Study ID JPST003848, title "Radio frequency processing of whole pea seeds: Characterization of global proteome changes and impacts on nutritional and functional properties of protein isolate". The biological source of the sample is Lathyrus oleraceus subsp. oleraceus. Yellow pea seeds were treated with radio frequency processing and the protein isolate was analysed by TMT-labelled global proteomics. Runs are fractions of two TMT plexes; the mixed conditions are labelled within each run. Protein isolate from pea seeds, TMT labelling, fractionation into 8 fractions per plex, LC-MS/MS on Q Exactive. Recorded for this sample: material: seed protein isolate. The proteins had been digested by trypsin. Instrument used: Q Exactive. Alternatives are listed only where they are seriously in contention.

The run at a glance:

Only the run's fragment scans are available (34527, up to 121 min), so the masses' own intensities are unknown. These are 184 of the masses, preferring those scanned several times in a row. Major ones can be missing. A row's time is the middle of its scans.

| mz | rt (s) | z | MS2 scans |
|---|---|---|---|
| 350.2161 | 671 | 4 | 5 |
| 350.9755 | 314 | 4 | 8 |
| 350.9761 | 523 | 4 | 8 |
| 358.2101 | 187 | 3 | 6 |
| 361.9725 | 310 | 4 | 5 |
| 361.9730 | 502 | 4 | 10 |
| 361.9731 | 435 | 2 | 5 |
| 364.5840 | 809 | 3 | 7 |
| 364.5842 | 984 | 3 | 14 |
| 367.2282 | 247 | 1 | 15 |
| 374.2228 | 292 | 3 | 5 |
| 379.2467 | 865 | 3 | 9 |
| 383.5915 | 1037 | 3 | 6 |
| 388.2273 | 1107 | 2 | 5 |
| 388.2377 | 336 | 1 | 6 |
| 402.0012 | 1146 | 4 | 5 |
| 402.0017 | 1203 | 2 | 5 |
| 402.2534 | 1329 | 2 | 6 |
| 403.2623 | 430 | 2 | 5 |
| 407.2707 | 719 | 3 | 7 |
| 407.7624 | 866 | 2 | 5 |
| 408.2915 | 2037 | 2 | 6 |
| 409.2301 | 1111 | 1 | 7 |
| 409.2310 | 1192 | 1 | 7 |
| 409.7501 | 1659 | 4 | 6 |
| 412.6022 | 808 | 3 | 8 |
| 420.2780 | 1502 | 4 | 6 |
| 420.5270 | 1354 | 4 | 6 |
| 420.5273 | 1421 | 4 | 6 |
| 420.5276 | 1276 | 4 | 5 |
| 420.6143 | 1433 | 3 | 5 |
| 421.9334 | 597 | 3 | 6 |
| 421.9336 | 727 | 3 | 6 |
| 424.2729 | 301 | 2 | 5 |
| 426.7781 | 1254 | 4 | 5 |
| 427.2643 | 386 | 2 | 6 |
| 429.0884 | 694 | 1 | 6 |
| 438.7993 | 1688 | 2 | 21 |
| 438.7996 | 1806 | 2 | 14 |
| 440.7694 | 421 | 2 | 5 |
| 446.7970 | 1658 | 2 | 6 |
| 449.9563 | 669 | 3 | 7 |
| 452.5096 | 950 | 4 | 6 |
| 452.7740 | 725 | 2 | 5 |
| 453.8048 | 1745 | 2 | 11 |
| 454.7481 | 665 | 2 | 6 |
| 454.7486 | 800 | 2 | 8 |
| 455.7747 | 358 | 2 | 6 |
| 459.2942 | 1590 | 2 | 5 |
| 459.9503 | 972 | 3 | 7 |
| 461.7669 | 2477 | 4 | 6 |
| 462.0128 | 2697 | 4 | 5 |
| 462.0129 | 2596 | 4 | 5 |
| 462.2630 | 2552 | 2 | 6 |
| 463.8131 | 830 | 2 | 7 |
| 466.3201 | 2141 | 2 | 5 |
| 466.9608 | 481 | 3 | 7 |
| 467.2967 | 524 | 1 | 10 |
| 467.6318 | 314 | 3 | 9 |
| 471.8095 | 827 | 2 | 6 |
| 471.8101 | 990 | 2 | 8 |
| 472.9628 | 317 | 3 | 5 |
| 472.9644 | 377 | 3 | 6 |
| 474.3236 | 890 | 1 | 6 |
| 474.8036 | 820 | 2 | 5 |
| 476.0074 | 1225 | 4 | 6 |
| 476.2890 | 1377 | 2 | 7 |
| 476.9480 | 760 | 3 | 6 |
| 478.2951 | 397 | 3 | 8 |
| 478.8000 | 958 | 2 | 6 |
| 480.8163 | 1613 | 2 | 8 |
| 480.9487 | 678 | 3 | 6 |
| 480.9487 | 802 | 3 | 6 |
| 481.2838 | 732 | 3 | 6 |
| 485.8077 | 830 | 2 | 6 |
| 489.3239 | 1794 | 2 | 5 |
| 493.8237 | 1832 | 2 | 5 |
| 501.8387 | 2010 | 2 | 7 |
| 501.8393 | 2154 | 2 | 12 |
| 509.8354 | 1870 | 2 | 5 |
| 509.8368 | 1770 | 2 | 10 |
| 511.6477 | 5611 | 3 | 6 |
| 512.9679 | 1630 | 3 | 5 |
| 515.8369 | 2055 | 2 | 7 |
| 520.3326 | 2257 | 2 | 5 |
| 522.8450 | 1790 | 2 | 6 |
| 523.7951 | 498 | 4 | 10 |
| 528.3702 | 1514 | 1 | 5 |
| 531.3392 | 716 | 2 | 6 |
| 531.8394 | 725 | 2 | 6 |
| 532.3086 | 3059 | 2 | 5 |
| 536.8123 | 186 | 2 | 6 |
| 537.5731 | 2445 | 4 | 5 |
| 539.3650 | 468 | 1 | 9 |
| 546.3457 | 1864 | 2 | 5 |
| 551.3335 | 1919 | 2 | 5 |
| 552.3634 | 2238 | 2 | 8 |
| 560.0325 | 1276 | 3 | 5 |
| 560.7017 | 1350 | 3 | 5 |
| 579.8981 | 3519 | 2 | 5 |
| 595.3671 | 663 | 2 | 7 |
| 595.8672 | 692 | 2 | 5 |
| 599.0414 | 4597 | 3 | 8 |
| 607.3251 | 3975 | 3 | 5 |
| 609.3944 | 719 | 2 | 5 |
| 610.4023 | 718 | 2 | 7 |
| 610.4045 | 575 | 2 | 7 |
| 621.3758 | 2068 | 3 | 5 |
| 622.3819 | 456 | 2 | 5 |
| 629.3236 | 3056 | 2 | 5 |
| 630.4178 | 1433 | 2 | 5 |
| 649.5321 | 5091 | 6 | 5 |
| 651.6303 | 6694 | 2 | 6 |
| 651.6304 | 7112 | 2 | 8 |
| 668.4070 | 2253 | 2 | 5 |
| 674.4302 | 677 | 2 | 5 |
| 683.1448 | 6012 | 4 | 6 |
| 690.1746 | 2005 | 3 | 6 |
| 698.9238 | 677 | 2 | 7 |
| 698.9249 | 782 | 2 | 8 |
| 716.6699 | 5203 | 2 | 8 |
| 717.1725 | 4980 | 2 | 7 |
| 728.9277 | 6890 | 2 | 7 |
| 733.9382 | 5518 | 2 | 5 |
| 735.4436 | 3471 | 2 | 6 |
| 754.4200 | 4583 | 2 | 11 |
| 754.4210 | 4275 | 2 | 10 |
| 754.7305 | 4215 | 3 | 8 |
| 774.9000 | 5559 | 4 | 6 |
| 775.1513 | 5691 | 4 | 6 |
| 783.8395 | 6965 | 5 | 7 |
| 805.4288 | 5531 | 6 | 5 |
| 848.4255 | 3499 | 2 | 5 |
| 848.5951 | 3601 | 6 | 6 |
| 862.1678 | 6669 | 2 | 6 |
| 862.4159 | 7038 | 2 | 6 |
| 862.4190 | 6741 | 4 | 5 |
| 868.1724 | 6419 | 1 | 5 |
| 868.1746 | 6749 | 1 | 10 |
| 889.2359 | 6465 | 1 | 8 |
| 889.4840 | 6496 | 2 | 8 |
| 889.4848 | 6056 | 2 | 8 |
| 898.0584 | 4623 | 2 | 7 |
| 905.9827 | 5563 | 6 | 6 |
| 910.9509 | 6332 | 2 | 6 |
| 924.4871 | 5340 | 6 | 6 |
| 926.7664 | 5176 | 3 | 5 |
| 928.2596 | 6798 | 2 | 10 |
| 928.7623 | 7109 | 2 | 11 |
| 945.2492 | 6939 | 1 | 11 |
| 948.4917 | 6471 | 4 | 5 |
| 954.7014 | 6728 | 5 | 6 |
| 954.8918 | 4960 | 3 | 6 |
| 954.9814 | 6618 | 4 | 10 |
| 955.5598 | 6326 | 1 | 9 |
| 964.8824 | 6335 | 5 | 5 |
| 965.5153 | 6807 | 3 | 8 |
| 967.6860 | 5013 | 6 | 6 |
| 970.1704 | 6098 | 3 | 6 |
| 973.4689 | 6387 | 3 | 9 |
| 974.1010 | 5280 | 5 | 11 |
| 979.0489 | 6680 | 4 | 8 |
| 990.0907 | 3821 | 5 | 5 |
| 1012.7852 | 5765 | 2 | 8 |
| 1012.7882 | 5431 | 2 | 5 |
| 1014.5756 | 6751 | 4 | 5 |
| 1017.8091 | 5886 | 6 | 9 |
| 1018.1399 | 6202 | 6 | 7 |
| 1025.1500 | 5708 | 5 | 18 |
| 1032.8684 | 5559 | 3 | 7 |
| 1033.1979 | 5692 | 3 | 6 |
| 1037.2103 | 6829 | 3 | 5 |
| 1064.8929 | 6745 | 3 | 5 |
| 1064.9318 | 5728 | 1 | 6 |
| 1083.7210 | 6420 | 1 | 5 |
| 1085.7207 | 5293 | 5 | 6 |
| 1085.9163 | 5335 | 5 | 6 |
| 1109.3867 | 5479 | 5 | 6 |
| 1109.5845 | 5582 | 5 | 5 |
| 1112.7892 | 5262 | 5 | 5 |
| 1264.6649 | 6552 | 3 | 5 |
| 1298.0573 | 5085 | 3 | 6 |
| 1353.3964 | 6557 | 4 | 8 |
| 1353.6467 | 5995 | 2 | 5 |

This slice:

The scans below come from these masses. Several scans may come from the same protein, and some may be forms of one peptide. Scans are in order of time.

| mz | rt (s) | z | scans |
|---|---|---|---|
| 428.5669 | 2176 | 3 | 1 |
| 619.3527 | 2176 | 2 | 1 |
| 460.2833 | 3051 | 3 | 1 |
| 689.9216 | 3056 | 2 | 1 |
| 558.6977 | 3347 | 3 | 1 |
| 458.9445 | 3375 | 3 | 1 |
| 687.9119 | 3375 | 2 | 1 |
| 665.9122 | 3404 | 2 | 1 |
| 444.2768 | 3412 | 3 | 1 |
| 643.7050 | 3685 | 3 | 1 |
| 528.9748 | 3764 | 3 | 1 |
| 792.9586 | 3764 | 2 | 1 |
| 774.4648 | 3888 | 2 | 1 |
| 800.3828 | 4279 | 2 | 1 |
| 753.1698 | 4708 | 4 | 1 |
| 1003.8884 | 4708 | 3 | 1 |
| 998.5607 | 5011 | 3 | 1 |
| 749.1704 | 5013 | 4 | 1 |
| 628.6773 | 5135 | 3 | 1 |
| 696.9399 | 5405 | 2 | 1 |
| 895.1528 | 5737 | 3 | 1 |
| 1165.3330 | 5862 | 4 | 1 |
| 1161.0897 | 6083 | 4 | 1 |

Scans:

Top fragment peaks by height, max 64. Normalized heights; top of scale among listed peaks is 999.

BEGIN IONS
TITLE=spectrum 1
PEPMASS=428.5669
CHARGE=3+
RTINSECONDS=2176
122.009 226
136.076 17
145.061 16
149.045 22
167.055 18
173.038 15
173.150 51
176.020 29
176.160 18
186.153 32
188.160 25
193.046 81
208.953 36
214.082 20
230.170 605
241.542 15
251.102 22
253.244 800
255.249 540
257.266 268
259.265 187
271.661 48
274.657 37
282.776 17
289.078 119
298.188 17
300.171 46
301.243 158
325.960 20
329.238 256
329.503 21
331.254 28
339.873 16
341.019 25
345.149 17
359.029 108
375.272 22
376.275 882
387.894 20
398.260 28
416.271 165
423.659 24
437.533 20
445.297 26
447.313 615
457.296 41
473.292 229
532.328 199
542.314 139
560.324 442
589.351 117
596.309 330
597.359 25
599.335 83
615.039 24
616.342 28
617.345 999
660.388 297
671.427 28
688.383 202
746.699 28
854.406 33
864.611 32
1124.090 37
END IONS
Identified fragments: b5 (617.345) | y1 (376.275) | y2 (447.313) | tag ion (230.170) | b4 (560.324) | y3 (596.309) | a6 (660.388) | b1 (329.238) | b3 (473.292) | b6 (688.383) | a4 (532.328) | b2 (416.271) | a1 (301.243) | b4-H2O (542.314) | a5 (589.351) | b5-H2O (599.335) | b2-H2O (398.260) | a3 (445.297) | SG internal (145.061)
Proposed peptide: [+229.1629]-VSGSGAC[+45.9877]AK[+229.1629] (prob. 0.90)

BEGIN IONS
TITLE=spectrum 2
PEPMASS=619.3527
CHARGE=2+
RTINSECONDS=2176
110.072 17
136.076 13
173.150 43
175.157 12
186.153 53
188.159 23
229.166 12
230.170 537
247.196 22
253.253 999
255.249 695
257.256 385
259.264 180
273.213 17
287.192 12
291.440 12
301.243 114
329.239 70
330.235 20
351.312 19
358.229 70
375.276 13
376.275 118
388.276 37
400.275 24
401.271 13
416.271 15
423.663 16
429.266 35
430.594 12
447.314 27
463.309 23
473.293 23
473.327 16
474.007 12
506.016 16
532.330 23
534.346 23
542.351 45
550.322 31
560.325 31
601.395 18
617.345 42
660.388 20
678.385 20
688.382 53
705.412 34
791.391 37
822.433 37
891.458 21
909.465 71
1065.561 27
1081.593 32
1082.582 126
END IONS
Compared with scan 1, the neutral mass is about 45.99 Da lighter. Recurring here: scan 1's b1, b2, b3, b4, b5, b6, y1 and y2. Moved by the same mass: scan 1's y3 to 550.322.
Identified fragments: tag ion (230.170) | y1 (376.275) | a1 (301.243) | y8 (909.465) | b1 (329.239) | b6 (688.382) | b5 (617.345) | b7 (791.391) | y7 (822.433) | a2 (388.276) | b4 (560.325) | y3 (550.322) | y2 (447.314) | b3 (473.293) | a4 (532.330) | y8-H2O (891.458) | y5 (678.385) | a6 (660.388) | b2 (416.271)
Proposed peptide: [+229.1629]-VSGSGACAK[+229.1629] (prob. 0.90)

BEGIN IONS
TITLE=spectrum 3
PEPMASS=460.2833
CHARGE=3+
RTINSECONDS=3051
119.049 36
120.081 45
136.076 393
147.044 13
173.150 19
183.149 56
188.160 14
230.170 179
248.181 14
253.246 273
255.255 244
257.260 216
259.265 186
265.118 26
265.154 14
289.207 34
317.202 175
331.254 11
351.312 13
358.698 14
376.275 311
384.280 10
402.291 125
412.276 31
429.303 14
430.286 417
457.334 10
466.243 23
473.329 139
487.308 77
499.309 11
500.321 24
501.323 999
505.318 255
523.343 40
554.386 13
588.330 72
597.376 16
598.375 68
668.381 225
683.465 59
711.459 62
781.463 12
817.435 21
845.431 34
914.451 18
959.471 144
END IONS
Identified fragments: b3 (501.323) | b2 (430.286) | Imm-Y (136.076) | y1 (376.275) | y2 (505.318) | y3 (668.381) | tag ion (230.170) | b1 (317.202) | a3 (473.329) | a2 (402.291) | y2-H2O (487.308) | b4 (598.375) | b5 (711.459) | a5 (683.465) | a1 (289.207) | b2-H2O (412.276) | y4 (781.463)
Proposed peptide: (+229.16)-SLAPIYEK(+229.16) (prob. 0.99)

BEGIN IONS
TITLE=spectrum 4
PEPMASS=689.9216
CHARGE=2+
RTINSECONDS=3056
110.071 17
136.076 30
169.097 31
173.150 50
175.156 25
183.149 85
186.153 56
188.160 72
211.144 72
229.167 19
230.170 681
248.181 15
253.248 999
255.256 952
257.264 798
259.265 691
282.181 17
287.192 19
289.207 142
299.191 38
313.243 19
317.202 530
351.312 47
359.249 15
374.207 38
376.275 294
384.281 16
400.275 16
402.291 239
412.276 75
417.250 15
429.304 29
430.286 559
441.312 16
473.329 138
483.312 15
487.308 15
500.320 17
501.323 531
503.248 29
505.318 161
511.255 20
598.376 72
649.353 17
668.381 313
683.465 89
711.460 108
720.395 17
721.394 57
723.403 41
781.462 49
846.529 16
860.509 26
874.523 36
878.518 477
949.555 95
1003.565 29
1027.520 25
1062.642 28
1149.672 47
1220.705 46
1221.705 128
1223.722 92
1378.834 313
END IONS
Same neutral mass as scan 3, at another charge and at about the same time. The peaks in common include scan 3's b2, b3, b4, b5, y1, y2, y3 and y4.
Identified fragments: tag ion (230.170) | b2 (430.286) | b3 (501.323) | b1 (317.202) | y5 (878.518) | y3 (668.381) | precursor (1378.834) | y1 (376.275) | a2 (402.291) | y2 (505.318) | a1 (289.207) | a3 (473.329) | b5 (711.460) | y6 (949.555) | a5 (683.465) | PI-CO internal (183.149) | b2-H2O (412.276) | PI internal (211.144) | b4 (598.376) | y4 (781.462) | PIY internal (374.207) | b6 (874.523) | AP internal (169.097) | Imm-Y (136.076) | b7 (1003.565) | PIYE internal (503.248) | y7 (1062.642) | y5-H2O (860.509) | LAP internal (282.181) | a6 (846.529) | y2-H2O (487.308) | b3-H2O (483.312) | y1-NH3 (359.249)
Proposed peptide: (+229.16)-SLAPIYEK(+229.16) (prob. 0.99)

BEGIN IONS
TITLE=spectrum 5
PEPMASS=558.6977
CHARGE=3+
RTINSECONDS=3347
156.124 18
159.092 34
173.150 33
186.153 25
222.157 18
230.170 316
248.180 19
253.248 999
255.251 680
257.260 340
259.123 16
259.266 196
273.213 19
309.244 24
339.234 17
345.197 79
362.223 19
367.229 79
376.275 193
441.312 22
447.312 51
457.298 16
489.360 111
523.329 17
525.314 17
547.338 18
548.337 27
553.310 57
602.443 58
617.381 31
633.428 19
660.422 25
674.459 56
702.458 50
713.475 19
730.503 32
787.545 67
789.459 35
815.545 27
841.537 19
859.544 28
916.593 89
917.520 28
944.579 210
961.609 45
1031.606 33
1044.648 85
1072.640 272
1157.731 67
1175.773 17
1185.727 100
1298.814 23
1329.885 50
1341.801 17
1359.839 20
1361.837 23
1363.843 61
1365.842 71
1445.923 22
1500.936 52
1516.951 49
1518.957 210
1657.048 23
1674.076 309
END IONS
Identified fragments: tag ion (230.170) | precursor (1674.076) | b5 (1072.640) | b4 (944.579) | y1 (376.275) | y2 (489.360) | b6 (1185.727) | a5 (1044.648) | b1 (345.197) | a3 (787.545) | a6 (1157.731) | y3 (602.443) | a2 (674.459) | b2 (702.458) | y7 (1329.885) | y4 (730.503) | y5 (859.544) | b3 (815.545) | b7 (1298.814) | y5-H2O (841.537) | y4-NH3 (713.475)
Proposed peptide: (+229.16)-DK(+229.16)LEQLLK(+229.16) (prob. 0.99)

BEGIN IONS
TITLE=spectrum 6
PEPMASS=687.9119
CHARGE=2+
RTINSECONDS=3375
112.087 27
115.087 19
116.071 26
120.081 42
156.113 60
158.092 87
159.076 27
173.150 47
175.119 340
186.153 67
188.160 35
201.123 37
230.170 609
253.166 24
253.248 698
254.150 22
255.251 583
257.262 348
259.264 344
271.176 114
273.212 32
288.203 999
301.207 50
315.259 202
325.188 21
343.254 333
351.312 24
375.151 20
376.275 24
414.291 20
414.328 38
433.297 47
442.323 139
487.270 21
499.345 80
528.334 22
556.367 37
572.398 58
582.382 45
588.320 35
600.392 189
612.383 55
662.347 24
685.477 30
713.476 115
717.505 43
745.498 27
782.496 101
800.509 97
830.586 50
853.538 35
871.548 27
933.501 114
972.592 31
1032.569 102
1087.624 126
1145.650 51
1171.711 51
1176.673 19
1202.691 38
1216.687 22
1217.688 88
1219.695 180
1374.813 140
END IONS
Identified fragments: y2 (288.203) | tag ion (230.170) | y1 (175.119) | b1 (343.254) | a1 (315.259) | b4 (600.392) | precursor (1374.813) | b2 (442.323) | b9 (1087.624) | b5 (713.476) | y2-NH3 (271.176) | y9 (933.501) | y10 (1032.569) | b6-H2O (782.496) | b6 (800.509) | y1-NH3 (158.092) | b3 (499.345) | a4 (572.398) | b4-H2O (582.382) | a2 (414.328) | LS internal (201.123) | b7-H2O (853.538) | b8 (972.592) | a5 (685.477) | b7 (871.548) | Imm-R-NH3 (112.087) | GT internal (159.076) | y6 (662.347) | SATD internal (375.151)
Proposed peptide: (+229.16)-LVGTLSATDLR (prob. 0.99)

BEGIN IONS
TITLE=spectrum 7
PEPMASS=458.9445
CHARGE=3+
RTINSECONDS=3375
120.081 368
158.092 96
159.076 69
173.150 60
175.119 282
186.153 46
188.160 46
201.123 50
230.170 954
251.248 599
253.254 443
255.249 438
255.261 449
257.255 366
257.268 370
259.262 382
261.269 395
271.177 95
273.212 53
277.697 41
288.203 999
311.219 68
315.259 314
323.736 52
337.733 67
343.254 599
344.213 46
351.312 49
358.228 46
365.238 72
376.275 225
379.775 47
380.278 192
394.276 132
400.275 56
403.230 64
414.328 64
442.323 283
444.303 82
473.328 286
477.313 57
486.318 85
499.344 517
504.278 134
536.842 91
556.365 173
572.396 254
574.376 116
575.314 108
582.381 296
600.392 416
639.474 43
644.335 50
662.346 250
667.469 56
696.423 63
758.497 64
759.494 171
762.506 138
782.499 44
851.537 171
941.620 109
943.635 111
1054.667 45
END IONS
The same neutral mass as scan 6, in a different charge state and at about the same time. Recurring here: scan 6's b1, b2, b3, b4, y1, y2 and y6.
Identified fragments: y2 (288.203) | tag ion (230.170) | b1 (343.254) | b3 (499.344) | b4 (600.392) | a1 (315.259) | b4-H2O (582.381) | b2 (442.323) | y1 (175.119) | a4 (572.396) | y6 (662.346) | y4 (504.278) | y5 (575.314) | y1-NH3 (158.092) | y2-NH3 (271.177) | a2 (414.328) | y3 (403.230) | y6-H2O (644.335) | b6-H2O (782.499)
Proposed peptide: (+229.16)-LVGTLSATDLR (prob. 0.99)

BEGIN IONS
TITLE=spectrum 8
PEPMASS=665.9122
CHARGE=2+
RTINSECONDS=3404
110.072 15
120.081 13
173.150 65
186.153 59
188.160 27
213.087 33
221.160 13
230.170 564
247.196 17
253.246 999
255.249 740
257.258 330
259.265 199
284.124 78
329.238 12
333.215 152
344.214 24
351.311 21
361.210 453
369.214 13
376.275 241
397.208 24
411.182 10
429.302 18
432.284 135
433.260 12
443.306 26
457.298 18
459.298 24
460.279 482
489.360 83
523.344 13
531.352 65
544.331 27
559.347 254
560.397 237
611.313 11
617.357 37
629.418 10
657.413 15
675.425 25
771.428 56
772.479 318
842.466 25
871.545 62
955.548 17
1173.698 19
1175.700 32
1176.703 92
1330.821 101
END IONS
Identified fragments: tag ion (230.170) | b2 (460.279) | b1 (361.210) | y5 (772.479) | b3 (559.347) | y1 (376.275) | y3 (560.397) | a1 (333.215) | a2 (432.284) | precursor (1330.821) | y2 (489.360) | PDA internal (284.124) | a3 (531.352) | y6 (871.545) | b5 (771.428) | PD internal (213.087) | b6 (842.466) | y4 (675.425) | PDAL internal (397.208) | b7 (955.548) | y4-H2O (657.413)
Proposed peptide: (+229.16)-MVVPDALK(+229.16) (prob. 0.99)

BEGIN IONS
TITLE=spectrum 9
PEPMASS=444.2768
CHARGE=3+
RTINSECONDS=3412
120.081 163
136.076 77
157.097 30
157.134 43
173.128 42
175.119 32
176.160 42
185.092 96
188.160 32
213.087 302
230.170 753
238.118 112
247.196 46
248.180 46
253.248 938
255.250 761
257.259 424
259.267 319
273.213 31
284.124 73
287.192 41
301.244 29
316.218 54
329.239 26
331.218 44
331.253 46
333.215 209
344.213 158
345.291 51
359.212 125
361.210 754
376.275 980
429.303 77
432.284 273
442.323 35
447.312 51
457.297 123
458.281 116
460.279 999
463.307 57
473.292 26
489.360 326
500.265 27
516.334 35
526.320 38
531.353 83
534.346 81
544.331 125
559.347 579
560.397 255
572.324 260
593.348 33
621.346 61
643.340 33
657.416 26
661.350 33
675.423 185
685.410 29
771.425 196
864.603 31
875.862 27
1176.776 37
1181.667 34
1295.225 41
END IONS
The same neutral mass as scan 8, at another charge and at about the same time. Shared peaks include scan 8's b1, b2, b3, b5, y1, y2, y3 and y4.
Identified fragments: b2 (460.279) | y1 (376.275) | b1 (361.210) | tag ion (230.170) | b3 (559.347) | y2 (489.360) | PD internal (213.087) | a2 (432.284) | y3 (560.397) | a1 (333.215) | b5 (771.425) | y4 (675.423) | PD-CO internal (185.092) | a3 (531.353) | PDA internal (284.124) | y4-H2O (657.416)
Proposed peptide: (+229.16)-MVVPDALK(+229.16) (prob. 0.99)

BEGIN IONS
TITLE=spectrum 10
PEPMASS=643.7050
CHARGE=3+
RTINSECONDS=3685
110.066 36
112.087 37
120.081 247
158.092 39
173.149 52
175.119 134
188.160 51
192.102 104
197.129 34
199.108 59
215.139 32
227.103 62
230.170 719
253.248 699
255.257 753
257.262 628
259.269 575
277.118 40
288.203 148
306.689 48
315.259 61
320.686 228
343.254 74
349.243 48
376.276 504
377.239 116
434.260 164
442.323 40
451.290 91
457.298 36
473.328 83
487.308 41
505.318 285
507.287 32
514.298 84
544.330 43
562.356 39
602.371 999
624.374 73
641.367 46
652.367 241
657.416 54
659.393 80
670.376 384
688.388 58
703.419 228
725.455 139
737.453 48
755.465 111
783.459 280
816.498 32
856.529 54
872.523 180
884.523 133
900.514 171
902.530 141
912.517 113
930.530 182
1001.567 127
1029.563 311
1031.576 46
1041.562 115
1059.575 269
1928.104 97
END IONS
Identified fragments: no assignments
Proposed peptide: not identified

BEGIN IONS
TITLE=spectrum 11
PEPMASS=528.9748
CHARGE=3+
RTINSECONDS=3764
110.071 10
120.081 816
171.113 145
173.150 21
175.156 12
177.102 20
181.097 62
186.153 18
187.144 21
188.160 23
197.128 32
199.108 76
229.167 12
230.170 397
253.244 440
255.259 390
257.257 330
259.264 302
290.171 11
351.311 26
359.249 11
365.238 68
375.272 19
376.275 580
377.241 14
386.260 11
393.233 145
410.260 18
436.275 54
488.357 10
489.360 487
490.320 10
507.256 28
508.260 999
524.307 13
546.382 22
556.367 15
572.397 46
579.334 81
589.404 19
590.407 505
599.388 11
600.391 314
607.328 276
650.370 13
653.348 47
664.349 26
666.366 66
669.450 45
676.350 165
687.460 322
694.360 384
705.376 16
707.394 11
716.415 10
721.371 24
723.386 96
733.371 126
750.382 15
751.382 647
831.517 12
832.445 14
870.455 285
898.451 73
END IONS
Identified fragments: b2 (508.260) | Imm-F (120.081) | b5 (751.382) | y1 (376.275) | y3 (590.407) | y2 (489.360) | tag ion (230.170) | b4 (694.360) | y4 (687.460) | a6 (870.455) | b3 (607.328) | b4-H2O (676.350) | PT-CO internal (171.113) | b1 (393.233) | b5-H2O (733.371) | a5 (723.386) | a3 (579.334) | PT internal (199.108) | b6 (898.451) | a1 (365.238) | a4 (666.366) | PT-H2O internal (181.097) | y3-H2O (572.397) | y4-H2O (669.450) | y1-NH3 (359.249)
Proposed peptide: (+229.16)-YDVSGFPTLK(+229.16) (prob. 0.99)

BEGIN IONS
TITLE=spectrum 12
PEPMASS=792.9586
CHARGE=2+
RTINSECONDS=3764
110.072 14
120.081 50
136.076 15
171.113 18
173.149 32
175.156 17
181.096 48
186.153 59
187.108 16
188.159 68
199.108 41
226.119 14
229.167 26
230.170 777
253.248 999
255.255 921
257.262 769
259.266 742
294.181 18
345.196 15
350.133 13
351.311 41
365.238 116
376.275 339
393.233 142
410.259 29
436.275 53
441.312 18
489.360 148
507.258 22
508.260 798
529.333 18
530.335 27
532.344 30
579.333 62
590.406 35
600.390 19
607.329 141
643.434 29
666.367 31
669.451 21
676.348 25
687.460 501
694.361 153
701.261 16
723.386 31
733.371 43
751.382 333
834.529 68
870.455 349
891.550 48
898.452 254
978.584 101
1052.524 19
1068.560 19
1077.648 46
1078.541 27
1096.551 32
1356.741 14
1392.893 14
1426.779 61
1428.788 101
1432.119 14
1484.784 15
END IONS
The same neutral mass as scan 11, in a different charge state and at about the same time. The peaks in common include scan 11's b3, b4, b5, b6, y1, y2, y3 and y4.
Identified fragments: b2 (508.260) | tag ion (230.170) | y4 (687.460) | a6 (870.455) | y1 (376.275) | b5 (751.382) | b6 (898.452) | b4 (694.361) | y2 (489.360) | b1 (393.233) | b3 (607.329) | a1 (365.238) | y7 (978.584) | y5 (834.529) | a3 (579.333) | Imm-F (120.081) | y6 (891.550) | y8 (1077.648) | b5-H2O (733.371) | y3 (590.406) | b8 (1096.551) | a4 (666.367) | a5 (723.386) | b8-H2O (1078.541) | b4-H2O (676.348) | y4-H2O (669.451) | a8 (1068.560) | Imm-Y (136.076)
Proposed peptide: (+229.16)-YDVSGFPTLK(+229.16) (prob. 0.99)

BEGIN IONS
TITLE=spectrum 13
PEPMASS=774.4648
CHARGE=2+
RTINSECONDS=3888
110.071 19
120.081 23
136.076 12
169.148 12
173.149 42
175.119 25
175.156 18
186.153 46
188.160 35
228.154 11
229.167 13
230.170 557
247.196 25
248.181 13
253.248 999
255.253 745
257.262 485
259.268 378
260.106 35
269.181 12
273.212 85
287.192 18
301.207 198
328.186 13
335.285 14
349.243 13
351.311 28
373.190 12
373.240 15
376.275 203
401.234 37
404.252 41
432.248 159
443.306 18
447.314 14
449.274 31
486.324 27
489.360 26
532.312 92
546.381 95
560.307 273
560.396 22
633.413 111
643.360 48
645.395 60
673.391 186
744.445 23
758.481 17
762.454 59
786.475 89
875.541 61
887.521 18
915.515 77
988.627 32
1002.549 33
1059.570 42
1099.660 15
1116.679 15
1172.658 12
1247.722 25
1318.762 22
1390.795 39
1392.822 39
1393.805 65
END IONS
Identified fragments: tag ion (230.170) | b3 (560.307) | y1 (376.275) | b1 (301.207) | b4 (673.391) | b2 (432.248) | y4 (633.413) | y3 (546.381) | a3 (532.312) | b5 (786.475) | a1 (273.212) | b6 (915.515) | y6 (875.541) | a4 (645.395) | y5 (762.454) | b8 (1059.570) | a2 (404.252) | b7 (1002.549) | y7 (988.627) | y2 (489.360) | y9 (1247.722) | y5-H2O (744.445) | a6 (887.521) | a5 (758.481) | y8 (1116.679) | y8-NH3 (1099.660) | b9 (1172.658) | MQL internal (373.190)
Proposed peptide: (+229.16)-AMQLLESGLK(+229.16) (prob. 0.99)

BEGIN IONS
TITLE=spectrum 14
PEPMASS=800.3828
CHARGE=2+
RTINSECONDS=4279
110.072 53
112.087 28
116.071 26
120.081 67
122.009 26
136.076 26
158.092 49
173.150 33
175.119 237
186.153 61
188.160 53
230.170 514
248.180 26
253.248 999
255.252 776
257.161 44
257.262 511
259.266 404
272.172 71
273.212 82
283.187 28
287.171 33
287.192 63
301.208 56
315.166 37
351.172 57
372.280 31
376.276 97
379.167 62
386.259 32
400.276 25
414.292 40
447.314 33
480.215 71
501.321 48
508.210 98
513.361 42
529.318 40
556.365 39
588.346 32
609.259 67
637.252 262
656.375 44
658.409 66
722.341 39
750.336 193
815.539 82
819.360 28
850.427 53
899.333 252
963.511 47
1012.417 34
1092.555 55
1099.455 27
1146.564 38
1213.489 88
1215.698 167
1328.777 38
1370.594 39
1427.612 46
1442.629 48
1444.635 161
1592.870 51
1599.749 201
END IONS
Identified fragments: tag ion (230.170) | b3 (637.252) | b5 (899.333) | y1 (175.119) | precursor (1599.749) | b4 (750.336) | b2 (508.210) | b9 (1213.489) | a2 (480.215) | a3 (609.259) | b1 (379.167) | a1 (351.172) | y10 (1092.555) | y8 (850.427) | y1-NH3 (158.092) | y9 (963.511) | y2-NH3 (257.161) | a4 (722.341) | ISGG internal (315.166) | b6 (1012.417) | y6 (588.346) | Imm-R-NH3 (112.087) | b7 (1099.455)
Proposed peptide: [+229.1629]-C[+45.9877]EEIC[+45.9877]ISGGLVR (prob. 0.90)

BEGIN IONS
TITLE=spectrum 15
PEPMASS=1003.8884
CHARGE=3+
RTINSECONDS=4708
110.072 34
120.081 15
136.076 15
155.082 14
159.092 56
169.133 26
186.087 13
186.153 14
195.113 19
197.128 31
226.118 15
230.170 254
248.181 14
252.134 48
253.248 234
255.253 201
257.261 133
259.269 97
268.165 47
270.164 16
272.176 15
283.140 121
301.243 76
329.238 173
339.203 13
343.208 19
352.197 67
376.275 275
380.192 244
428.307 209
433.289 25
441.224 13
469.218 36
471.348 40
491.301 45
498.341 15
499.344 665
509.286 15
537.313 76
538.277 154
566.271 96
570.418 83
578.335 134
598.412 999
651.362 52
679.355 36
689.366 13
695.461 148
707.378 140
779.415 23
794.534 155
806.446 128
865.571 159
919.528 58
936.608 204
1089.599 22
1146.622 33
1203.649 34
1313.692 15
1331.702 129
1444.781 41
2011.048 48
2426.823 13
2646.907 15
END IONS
Identified fragments: b4 (598.412) | b3 (499.344) | y1 (376.275) | tag ion (230.170) | PPGQ internal (380.192) | b2 (428.307) | b8 (936.608) | b1 (329.238) | b7 (865.571) | b6 (794.534) | b5 (695.461) | y4 (707.378) | y3 (578.335) | y12-CH4SO (1331.702) | y5 (806.446) | PGQ internal (283.140) | PPGQW internal (566.271) | a4 (570.418) | a1 (301.243) | y6 (919.528) | Imm-W (159.092) | PPG internal (252.134) | AVP internal (268.165) | y2 (491.301) | y13-CH4SO (1444.781) | a3 (471.348) | PPGQWI internal (679.355) | PGQW internal (469.218) | y10-CH4SO (1203.649) | y9-CH4SO (1146.622) | VP internal (197.128) | VP-CO internal (169.133) | y8-CH4SO (1089.599) | PP internal (195.113) | PG internal (155.082) | y4-H2O (689.366) | GQ internal (186.087) | PVAA internal (339.203)
Proposed peptide: (+229.16)-VVAVPVAAPPGQWIGAGGSM(+15.99)IVESDK(+229.16) (prob. 0.98)

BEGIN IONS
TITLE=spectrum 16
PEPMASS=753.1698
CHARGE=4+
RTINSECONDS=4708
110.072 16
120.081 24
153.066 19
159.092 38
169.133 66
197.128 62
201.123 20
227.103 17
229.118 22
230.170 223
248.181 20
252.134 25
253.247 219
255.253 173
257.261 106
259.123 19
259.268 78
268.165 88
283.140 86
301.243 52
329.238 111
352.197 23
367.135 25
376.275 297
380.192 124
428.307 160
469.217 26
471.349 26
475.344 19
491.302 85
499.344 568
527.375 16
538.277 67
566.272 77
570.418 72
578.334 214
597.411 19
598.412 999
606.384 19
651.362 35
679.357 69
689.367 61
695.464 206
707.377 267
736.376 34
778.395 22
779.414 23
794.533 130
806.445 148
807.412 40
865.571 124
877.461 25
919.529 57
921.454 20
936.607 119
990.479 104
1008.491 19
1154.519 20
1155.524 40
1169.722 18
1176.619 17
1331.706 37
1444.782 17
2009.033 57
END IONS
Same neutral mass as scan 15, at another charge and at about the same time. Recurring here: that scan's b7, b8, y1, y2, y3, y4, y5 and y6.
Identified fragments: b4 (598.412) | b3 (499.344) | y1 (376.275) | y4 (707.377) | tag ion (230.170) | y3 (578.334) | b5 (695.464) | b2 (428.307) | y5 (806.445) | b6 (794.533) | b7 (865.571) | PPGQ internal (380.192) | b8 (936.607) | b1 (329.238) | AVP internal (268.165) | PGQ internal (283.140) | y2 (491.302) | PPGQW internal (566.272) | a4 (570.418) | PPGQWI internal (679.357) | VP-CO internal (169.133) | VP internal (197.128) | y4-H2O (689.367) | y6 (919.529) | a1 (301.243) | Imm-W (159.092) | y12-CH4SO (1331.706) | PGQW internal (469.217) | a3 (471.349) | PPG internal (252.134) | VE internal (229.118) | VE-CO internal (201.123) | b11-H2O (1169.722) | y13-CH4SO (1444.782)
Proposed peptide: (+229.16)-VVAVPVAAPPGQWIGAGGSM(+15.99)IVESDK(+229.16) (prob. 0.98)

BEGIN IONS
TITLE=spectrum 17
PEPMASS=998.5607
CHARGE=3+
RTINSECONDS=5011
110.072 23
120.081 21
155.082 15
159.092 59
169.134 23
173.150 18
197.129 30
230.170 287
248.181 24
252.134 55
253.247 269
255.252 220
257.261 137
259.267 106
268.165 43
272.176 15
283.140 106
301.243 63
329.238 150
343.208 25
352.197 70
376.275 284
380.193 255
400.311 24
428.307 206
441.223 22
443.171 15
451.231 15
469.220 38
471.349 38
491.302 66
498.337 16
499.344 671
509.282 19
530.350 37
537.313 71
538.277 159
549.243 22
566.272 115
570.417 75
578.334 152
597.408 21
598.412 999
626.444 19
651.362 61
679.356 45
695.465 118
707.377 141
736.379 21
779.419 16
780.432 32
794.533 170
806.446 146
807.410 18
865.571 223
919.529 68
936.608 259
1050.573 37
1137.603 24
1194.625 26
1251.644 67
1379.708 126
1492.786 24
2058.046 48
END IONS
Against scan 15, this peptide measures about 15.98 Da lighter. Shared peaks include that scan's b7, b8, y1, y2, y3, y4, y5 and y6.
Identified fragments: b4 (598.412) | b3 (499.344) | tag ion (230.170) | y1 (376.275) | b8 (936.608) | PPGQ internal (380.193) | b7 (865.571) | b2 (428.307) | b6 (794.533) | y3 (578.334) | b1 (329.238) | y5 (806.446) | y4 (707.377) | y12 (1379.708) | b5 (695.465) | PPGQW internal (566.272) | PGQ internal (283.140) | a4 (570.417) | y6 (919.529) | y10 (1251.644) | y2 (491.302) | a1 (301.243) | Imm-W (159.092) | PPG internal (252.134) | y18 (2058.046) | PPGQWI internal (679.356) | AVP internal (268.165) | PGQW internal (469.220) | a3 (471.349) | y7 (1050.573) | VP internal (197.129) | y9 (1194.625) | y13 (1492.786) | a2 (400.311) | y8 (1137.603) | VP-CO internal (169.134) | PG internal (155.082)
Proposed peptide: (+229.16)-VVAVPVAAPPGQWIGAGGSMIVESDK(+229.16) (prob. 0.99)

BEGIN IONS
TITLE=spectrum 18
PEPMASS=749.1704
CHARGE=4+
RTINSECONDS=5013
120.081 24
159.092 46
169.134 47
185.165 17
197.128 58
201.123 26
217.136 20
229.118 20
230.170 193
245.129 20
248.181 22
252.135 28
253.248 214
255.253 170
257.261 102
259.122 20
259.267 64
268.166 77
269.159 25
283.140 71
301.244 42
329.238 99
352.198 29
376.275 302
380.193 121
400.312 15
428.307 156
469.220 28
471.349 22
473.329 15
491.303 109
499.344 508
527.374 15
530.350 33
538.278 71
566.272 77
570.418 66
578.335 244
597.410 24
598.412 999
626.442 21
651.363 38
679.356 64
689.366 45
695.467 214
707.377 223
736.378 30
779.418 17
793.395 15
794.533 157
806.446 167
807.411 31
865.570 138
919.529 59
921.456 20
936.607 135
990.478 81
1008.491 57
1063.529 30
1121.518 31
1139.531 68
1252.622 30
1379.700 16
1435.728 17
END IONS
Same neutral mass as scan 17, at another charge and at about the same time. Shared peaks include scan 17's b8, y1, y2, y3, y4, y5, y6 and y12.
Identified fragments: b4 (598.412) | b3 (499.344) | y1 (376.275) | y3 (578.335) | y4 (707.377) | b5 (695.467) | tag ion (230.170) | y5 (806.446) | b6 (794.533) | b2 (428.307) | b7 (865.570) | b8 (936.607) | PPGQ internal (380.193) | y2 (491.303) | b1 (329.238) | PPGQW internal (566.272) | AVP internal (268.166) | PGQ internal (283.140) | a4 (570.418) | PPGQWI internal (679.356) | y6 (919.529) | VP internal (197.128) | VP-CO internal (169.134) | Imm-W (159.092) | y4-H2O (689.366) | a1 (301.244) | PPG internal (252.135) | PGQW internal (469.220) | VE-CO internal (201.123) | a3 (471.349) | VE internal (229.118) | y12 (1379.700) | a2 (400.312)
Proposed peptide: (+229.16)-VVAVPVAAPPGQWIGAGGSMIVESDK(+229.16) (prob. 0.99)

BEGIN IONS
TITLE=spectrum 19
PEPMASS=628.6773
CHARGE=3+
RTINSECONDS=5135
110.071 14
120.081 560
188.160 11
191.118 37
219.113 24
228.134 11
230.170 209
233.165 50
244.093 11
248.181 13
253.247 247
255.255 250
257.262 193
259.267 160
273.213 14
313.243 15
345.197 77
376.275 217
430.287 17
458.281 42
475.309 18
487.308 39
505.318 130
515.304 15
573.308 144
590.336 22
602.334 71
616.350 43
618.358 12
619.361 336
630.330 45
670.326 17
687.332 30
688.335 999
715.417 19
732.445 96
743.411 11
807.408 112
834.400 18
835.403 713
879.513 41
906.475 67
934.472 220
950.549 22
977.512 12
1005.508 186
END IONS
Identified fragments: b4 (688.335) | b5 (835.403) | Imm-F (120.081) | y3 (619.361) | b6 (934.472) | y1 (376.275) | tag ion (230.170) | b7 (1005.508) | b3 (573.308) | y2 (505.318) | a5 (807.408) | y4 (732.445) | b1 (345.197) | y3-NH3 (602.334) | a6 (906.475) | b2 (458.281) | y5 (879.513) | y2-H2O (487.308) | AF-CO internal (191.118) | AF internal (219.113) | y6 (950.549) | y8-NH3^2 (590.336) | y4-NH3 (715.417) | b4-H2O (670.326) | a2 (430.287) | a7 (977.512) | NE internal (244.093) | IN internal (228.134)
Proposed peptide: (+229.16)-DLDDFVAFINEK(+229.16) (prob. 0.99)

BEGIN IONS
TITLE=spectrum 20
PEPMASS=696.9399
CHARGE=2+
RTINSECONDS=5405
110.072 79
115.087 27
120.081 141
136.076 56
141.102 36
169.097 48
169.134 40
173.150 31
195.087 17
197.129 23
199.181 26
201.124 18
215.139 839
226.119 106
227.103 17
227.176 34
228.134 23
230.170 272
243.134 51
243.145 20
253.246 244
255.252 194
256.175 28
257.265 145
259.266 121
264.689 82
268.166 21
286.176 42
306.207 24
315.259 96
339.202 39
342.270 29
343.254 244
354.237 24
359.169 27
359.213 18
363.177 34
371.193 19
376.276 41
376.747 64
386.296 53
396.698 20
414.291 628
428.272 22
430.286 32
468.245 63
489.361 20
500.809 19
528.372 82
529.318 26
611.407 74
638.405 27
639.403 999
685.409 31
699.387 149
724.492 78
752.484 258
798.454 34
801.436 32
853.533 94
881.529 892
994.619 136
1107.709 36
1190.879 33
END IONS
Identified fragments: b4 (639.403) | b6 (881.529) | y2 (215.139) | b2 (414.291) | tag ion (230.170) | b5 (752.484) | b1 (343.254) | b7 (994.619) | PQ internal (226.119) | a1 (315.259) | a6 (853.533) | a5 (724.492) | a4 (611.407) | PQLE internal (468.245) | a2 (386.296) | LE internal (243.134) | AP internal (169.097) | y3 (286.176) | PQL internal (339.202) | AP-CO internal (141.102) | IL internal (227.176) | IL-CO internal (199.181) | y2-H2O (197.129) | y3-H2O (268.166) | QLE internal (371.193)
Proposed peptide: (+229.16)-LAPQLEILAPV (prob. 0.99)

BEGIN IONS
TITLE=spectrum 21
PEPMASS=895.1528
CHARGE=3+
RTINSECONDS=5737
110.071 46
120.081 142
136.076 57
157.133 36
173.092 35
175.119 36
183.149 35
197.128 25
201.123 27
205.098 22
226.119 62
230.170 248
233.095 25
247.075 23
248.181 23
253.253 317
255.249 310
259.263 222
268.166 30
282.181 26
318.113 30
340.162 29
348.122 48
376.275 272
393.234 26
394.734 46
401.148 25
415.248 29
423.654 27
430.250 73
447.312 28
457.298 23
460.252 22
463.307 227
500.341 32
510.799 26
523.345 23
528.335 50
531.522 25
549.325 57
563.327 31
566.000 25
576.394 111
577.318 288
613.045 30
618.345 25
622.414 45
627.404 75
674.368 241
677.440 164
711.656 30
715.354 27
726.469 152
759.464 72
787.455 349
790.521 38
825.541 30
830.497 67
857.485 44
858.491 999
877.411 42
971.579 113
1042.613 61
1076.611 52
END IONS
Identified fragments: b6 (858.491) | b5 (787.455) | b3 (577.318) | y1 (376.275) | tag ion (230.170) | b4 (674.368) | y2 (463.307) | y4 (677.440) | Imm-F (120.081) | b7 (971.579) | y3 (576.394) | b2 (430.250) | a5 (759.464) | a6 (830.497) | b8 (1042.613) | a3 (549.325) | y9 (1076.611) | TMD internal (348.122) | y5 (790.521) | AT internal (173.092) | MDA internal (318.113) | IS internal (201.123) | PLA internal (282.181) | TM internal (233.095) | MD internal (247.075) | FG internal (205.098)
Proposed peptide: (+229.16)-AEFPLAIATMDAFGGGDLTISK(+229.16) (prob. 0.99)

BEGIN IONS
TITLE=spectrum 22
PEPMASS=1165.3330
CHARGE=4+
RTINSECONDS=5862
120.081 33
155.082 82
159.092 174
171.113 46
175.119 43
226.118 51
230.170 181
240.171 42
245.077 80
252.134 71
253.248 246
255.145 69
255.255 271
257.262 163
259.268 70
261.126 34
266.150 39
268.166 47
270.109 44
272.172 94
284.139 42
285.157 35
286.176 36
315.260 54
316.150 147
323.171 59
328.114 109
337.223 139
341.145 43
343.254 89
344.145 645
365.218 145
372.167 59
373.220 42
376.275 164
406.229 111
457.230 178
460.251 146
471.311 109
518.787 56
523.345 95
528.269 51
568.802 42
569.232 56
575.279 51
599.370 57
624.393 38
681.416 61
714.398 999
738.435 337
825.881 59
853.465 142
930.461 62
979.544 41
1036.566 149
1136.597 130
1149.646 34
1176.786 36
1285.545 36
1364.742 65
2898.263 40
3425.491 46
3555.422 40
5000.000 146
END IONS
Identified fragments: b4 (714.398) | y5 (738.435) | tag ion (230.170) | Imm-W (159.092) | y1 (376.275) | b8 (1036.566) | y6 (853.465) | y8 (1136.597) | PDD internal (328.114) | b2 (471.311) | y2 (523.345) | b1 (343.254) | b12 (1364.742) | y4 (681.416) | WNA internal (372.167) | PPAG internal (323.171) | b3 (599.370) | PQDNN internal (569.232) | a1 (315.260) | PAG internal (226.118) | GPD internal (270.109) | QDP internal (341.145) | y8^2 (568.802) | b7 (979.544) | PPA internal (266.150) | y3 (624.393) | NAV internal (285.157) | b9 (1149.646) | Imm-F (120.081)
Proposed peptide: (+229.16)-LQQDPPAGISGAPQDNNIM(+15.99)LWNAVIFGPDDTPWDGGTFK(+229.16) as its M+1 isotope (prob. 0.35) or (+229.16)-LQQDPPAGISGAPQDNNIMLW(+15.99)NAVIFGPDDTPWDGGTFK(+229.16) as its M+1 isotope (prob. 0.15) or (+229.16)-LQQDPPAGISGAPQDN(+0.98)NIM(+15.99)LWNAVIFGPDDTPWDGGTFK(+229.16) (prob. 0.05) or (+229.16)-LQQDPPAGISGAPQDNNIM(+15.99)LWN(+0.98)AVIFGPDDTPWDGGTFK(+229.16) (prob. 0.05) or something unlisted (prob. 0.40)

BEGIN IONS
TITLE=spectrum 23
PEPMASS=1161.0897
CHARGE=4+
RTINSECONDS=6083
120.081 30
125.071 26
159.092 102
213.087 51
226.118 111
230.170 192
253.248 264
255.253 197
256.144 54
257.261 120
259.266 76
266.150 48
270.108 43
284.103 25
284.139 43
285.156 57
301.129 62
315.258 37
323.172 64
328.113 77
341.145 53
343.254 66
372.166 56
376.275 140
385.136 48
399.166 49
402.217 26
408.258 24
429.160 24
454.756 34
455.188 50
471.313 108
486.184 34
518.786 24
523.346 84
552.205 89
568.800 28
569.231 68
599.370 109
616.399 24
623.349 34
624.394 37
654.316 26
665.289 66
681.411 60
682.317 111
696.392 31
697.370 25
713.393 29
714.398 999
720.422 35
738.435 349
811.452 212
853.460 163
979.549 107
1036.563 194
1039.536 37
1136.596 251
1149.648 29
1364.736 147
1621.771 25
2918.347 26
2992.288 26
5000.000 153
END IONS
Identified fragments: b4 (714.398) | y5 (738.435) | y8 (1136.596) | b5 (811.452) | b8 (1036.563) | tag ion (230.170) | y6 (853.460) | b12 (1364.736) | y1 (376.275) | PQ internal (226.118) | PQDNNI internal (682.317) | b3 (599.370) | b2 (471.313) | b7 (979.549) | Imm-W (159.092) | y2 (523.346) | PDD internal (328.113) | PQDNN internal (569.231) | b1 (343.254) | PPAG internal (323.172) | WN internal (301.129) | y4 (681.411) | NAV internal (285.156) | WNA internal (372.166) | PW-CO internal (256.144) | QDP internal (341.145) | DP internal (213.087) | PQDN internal (455.188) | PWD internal (399.166) | GPDD internal (385.136) | PPA internal (266.150) | PW internal (284.139) | GPD internal (270.108) | y7 (1039.536) | y3 (624.394) | a1 (315.258) | y5-H2O (720.422) | b4-H2O (696.392) | Imm-F (120.081) | b9 (1149.648) | y8^2 (568.800) | b4-NH3 (697.370) | y13 (1621.771) | PDDT internal (429.160)
Proposed peptide: (+229.16)-LQQDPPAGISGAPQDNNIMLWNAVIFGPDDTPWDGGTFK(+229.16) (prob. 0.90)

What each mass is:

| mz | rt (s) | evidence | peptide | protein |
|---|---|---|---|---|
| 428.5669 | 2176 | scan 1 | [+229.1629]-VSGSGAC[+45.9877]AK[+229.1629] | 60S ribosomal protein L13a-4 (A0A9D5B1C1) |
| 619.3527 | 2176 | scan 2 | [+229.1629]-VSGSGACAK[+229.1629] | 60S ribosomal protein L13a-4 (A0A9D5B1C1) |
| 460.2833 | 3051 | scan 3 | (+229.16)-SLAPIYEK(+229.16) | protein disulfide-isomerase (A0A9D4WBQ9) |
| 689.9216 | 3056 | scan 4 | (+229.16)-SLAPIYEK(+229.16) | protein disulfide-isomerase (A0A9D4WBQ9) |
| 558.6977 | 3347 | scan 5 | (+229.16)-DK(+229.16)LEQLLK(+229.16) | Sucrose-phosphate synthase (A0A9D4X7K4) |
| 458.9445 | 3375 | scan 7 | (+229.16)-LVGTLSATDLR | CBS domain-containing protein (A0A9D4X4N2) |
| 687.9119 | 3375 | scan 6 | (+229.16)-LVGTLSATDLR | CBS domain-containing protein (A0A9D4X4N2) |
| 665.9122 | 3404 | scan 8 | (+229.16)-MVVPDALK(+229.16) | 60S ribosomal protein L13a-4 (A0A9D5B1C1) |
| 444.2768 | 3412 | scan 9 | (+229.16)-MVVPDALK(+229.16) | 60S ribosomal protein L13a-4 (A0A9D5B1C1) |
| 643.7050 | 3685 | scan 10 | no label | - |
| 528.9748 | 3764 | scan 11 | (+229.16)-YDVSGFPTLK(+229.16) | protein disulfide-isomerase (A0A9D4WBQ9) |
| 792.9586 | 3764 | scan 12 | (+229.16)-YDVSGFPTLK(+229.16) | protein disulfide-isomerase (A0A9D4WBQ9) |
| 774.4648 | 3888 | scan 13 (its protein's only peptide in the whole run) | (+229.16)-AMQLLESGLK(+229.16) | 60S ribosomal protein L11 (A0A9D4VP59) (rests on one peptide) |
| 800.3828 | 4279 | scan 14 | [+229.1629]-C[+45.9877]EEIC[+45.9877]ISGGLVR | 60S ribosomal protein L13a-4 (A0A9D5B1C1) |
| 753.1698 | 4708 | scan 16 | (+229.16)-VVAVPVAAPPGQWIGAGGSM(+15.99)IVESDK(+229.16) | CBS domain-containing protein (A0A9D4X4N2) |
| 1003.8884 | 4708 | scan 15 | (+229.16)-VVAVPVAAPPGQWIGAGGSM(+15.99)IVESDK(+229.16) | CBS domain-containing protein (A0A9D4X4N2) |
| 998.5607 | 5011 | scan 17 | (+229.16)-VVAVPVAAPPGQWIGAGGSMIVESDK(+229.16) | CBS domain-containing protein (A0A9D4X4N2) |
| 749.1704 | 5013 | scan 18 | (+229.16)-VVAVPVAAPPGQWIGAGGSMIVESDK(+229.16) | CBS domain-containing protein (A0A9D4X4N2) |
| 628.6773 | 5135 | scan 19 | (+229.16)-DLDDFVAFINEK(+229.16) | protein disulfide-isomerase (A0A9D4WBQ9) |
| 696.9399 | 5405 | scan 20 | (+229.16)-LAPQLEILAPV | 60S ribosomal protein L13a-4 (A0A9D5B1C1) |
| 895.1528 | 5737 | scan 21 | (+229.16)-AEFPLAIATMDAFGGGDLTISK(+229.16) | CBBY-like protein (A0A9D5BN88) |
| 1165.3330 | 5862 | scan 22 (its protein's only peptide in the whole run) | (+229.16)-LQQDPPAGISGAPQDNNIM(+15.99)LWNAVIFGPDDTPWDGGTFK(+229.16) as its M+1 isotope (only a guess) | E2 ubiquitin-conjugating enzyme (A0A9D4XF20), if the peptide is right (rests on one peptide) |
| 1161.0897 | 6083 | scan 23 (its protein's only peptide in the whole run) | (+229.16)-LQQDPPAGISGAPQDNNIMLWNAVIFGPDDTPWDGGTFK(+229.16) | E2 ubiquitin-conjugating enzyme (A0A9D4XF20) (rests on one peptide) |

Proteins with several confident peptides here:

- Scans 1, 2, 8, 9, 14 and 20: 4 peptides of 60S ribosomal protein L13a-4 (KIW84_034571, A0A9D5B1C1). These scans cover residues 2-10, 43-54, 123-130 and 194-204 of its 206 residues.
- Scans 3, 4, 11, 12 and 19: 3 peptides of protein disulfide-isomerase (KIW84_064444, A0A9D4WBQ9). These scans cover residues 180-187, 215-224 and 241-252 of its 362 residues.
- Scans 6, 7, 15, 16, 17 and 18: 2 peptides of CBS domain-containing protein (KIW84_058323, A0A9D4X4N2). These scans cover residues 58-83 and 277-287 of its 387 residues.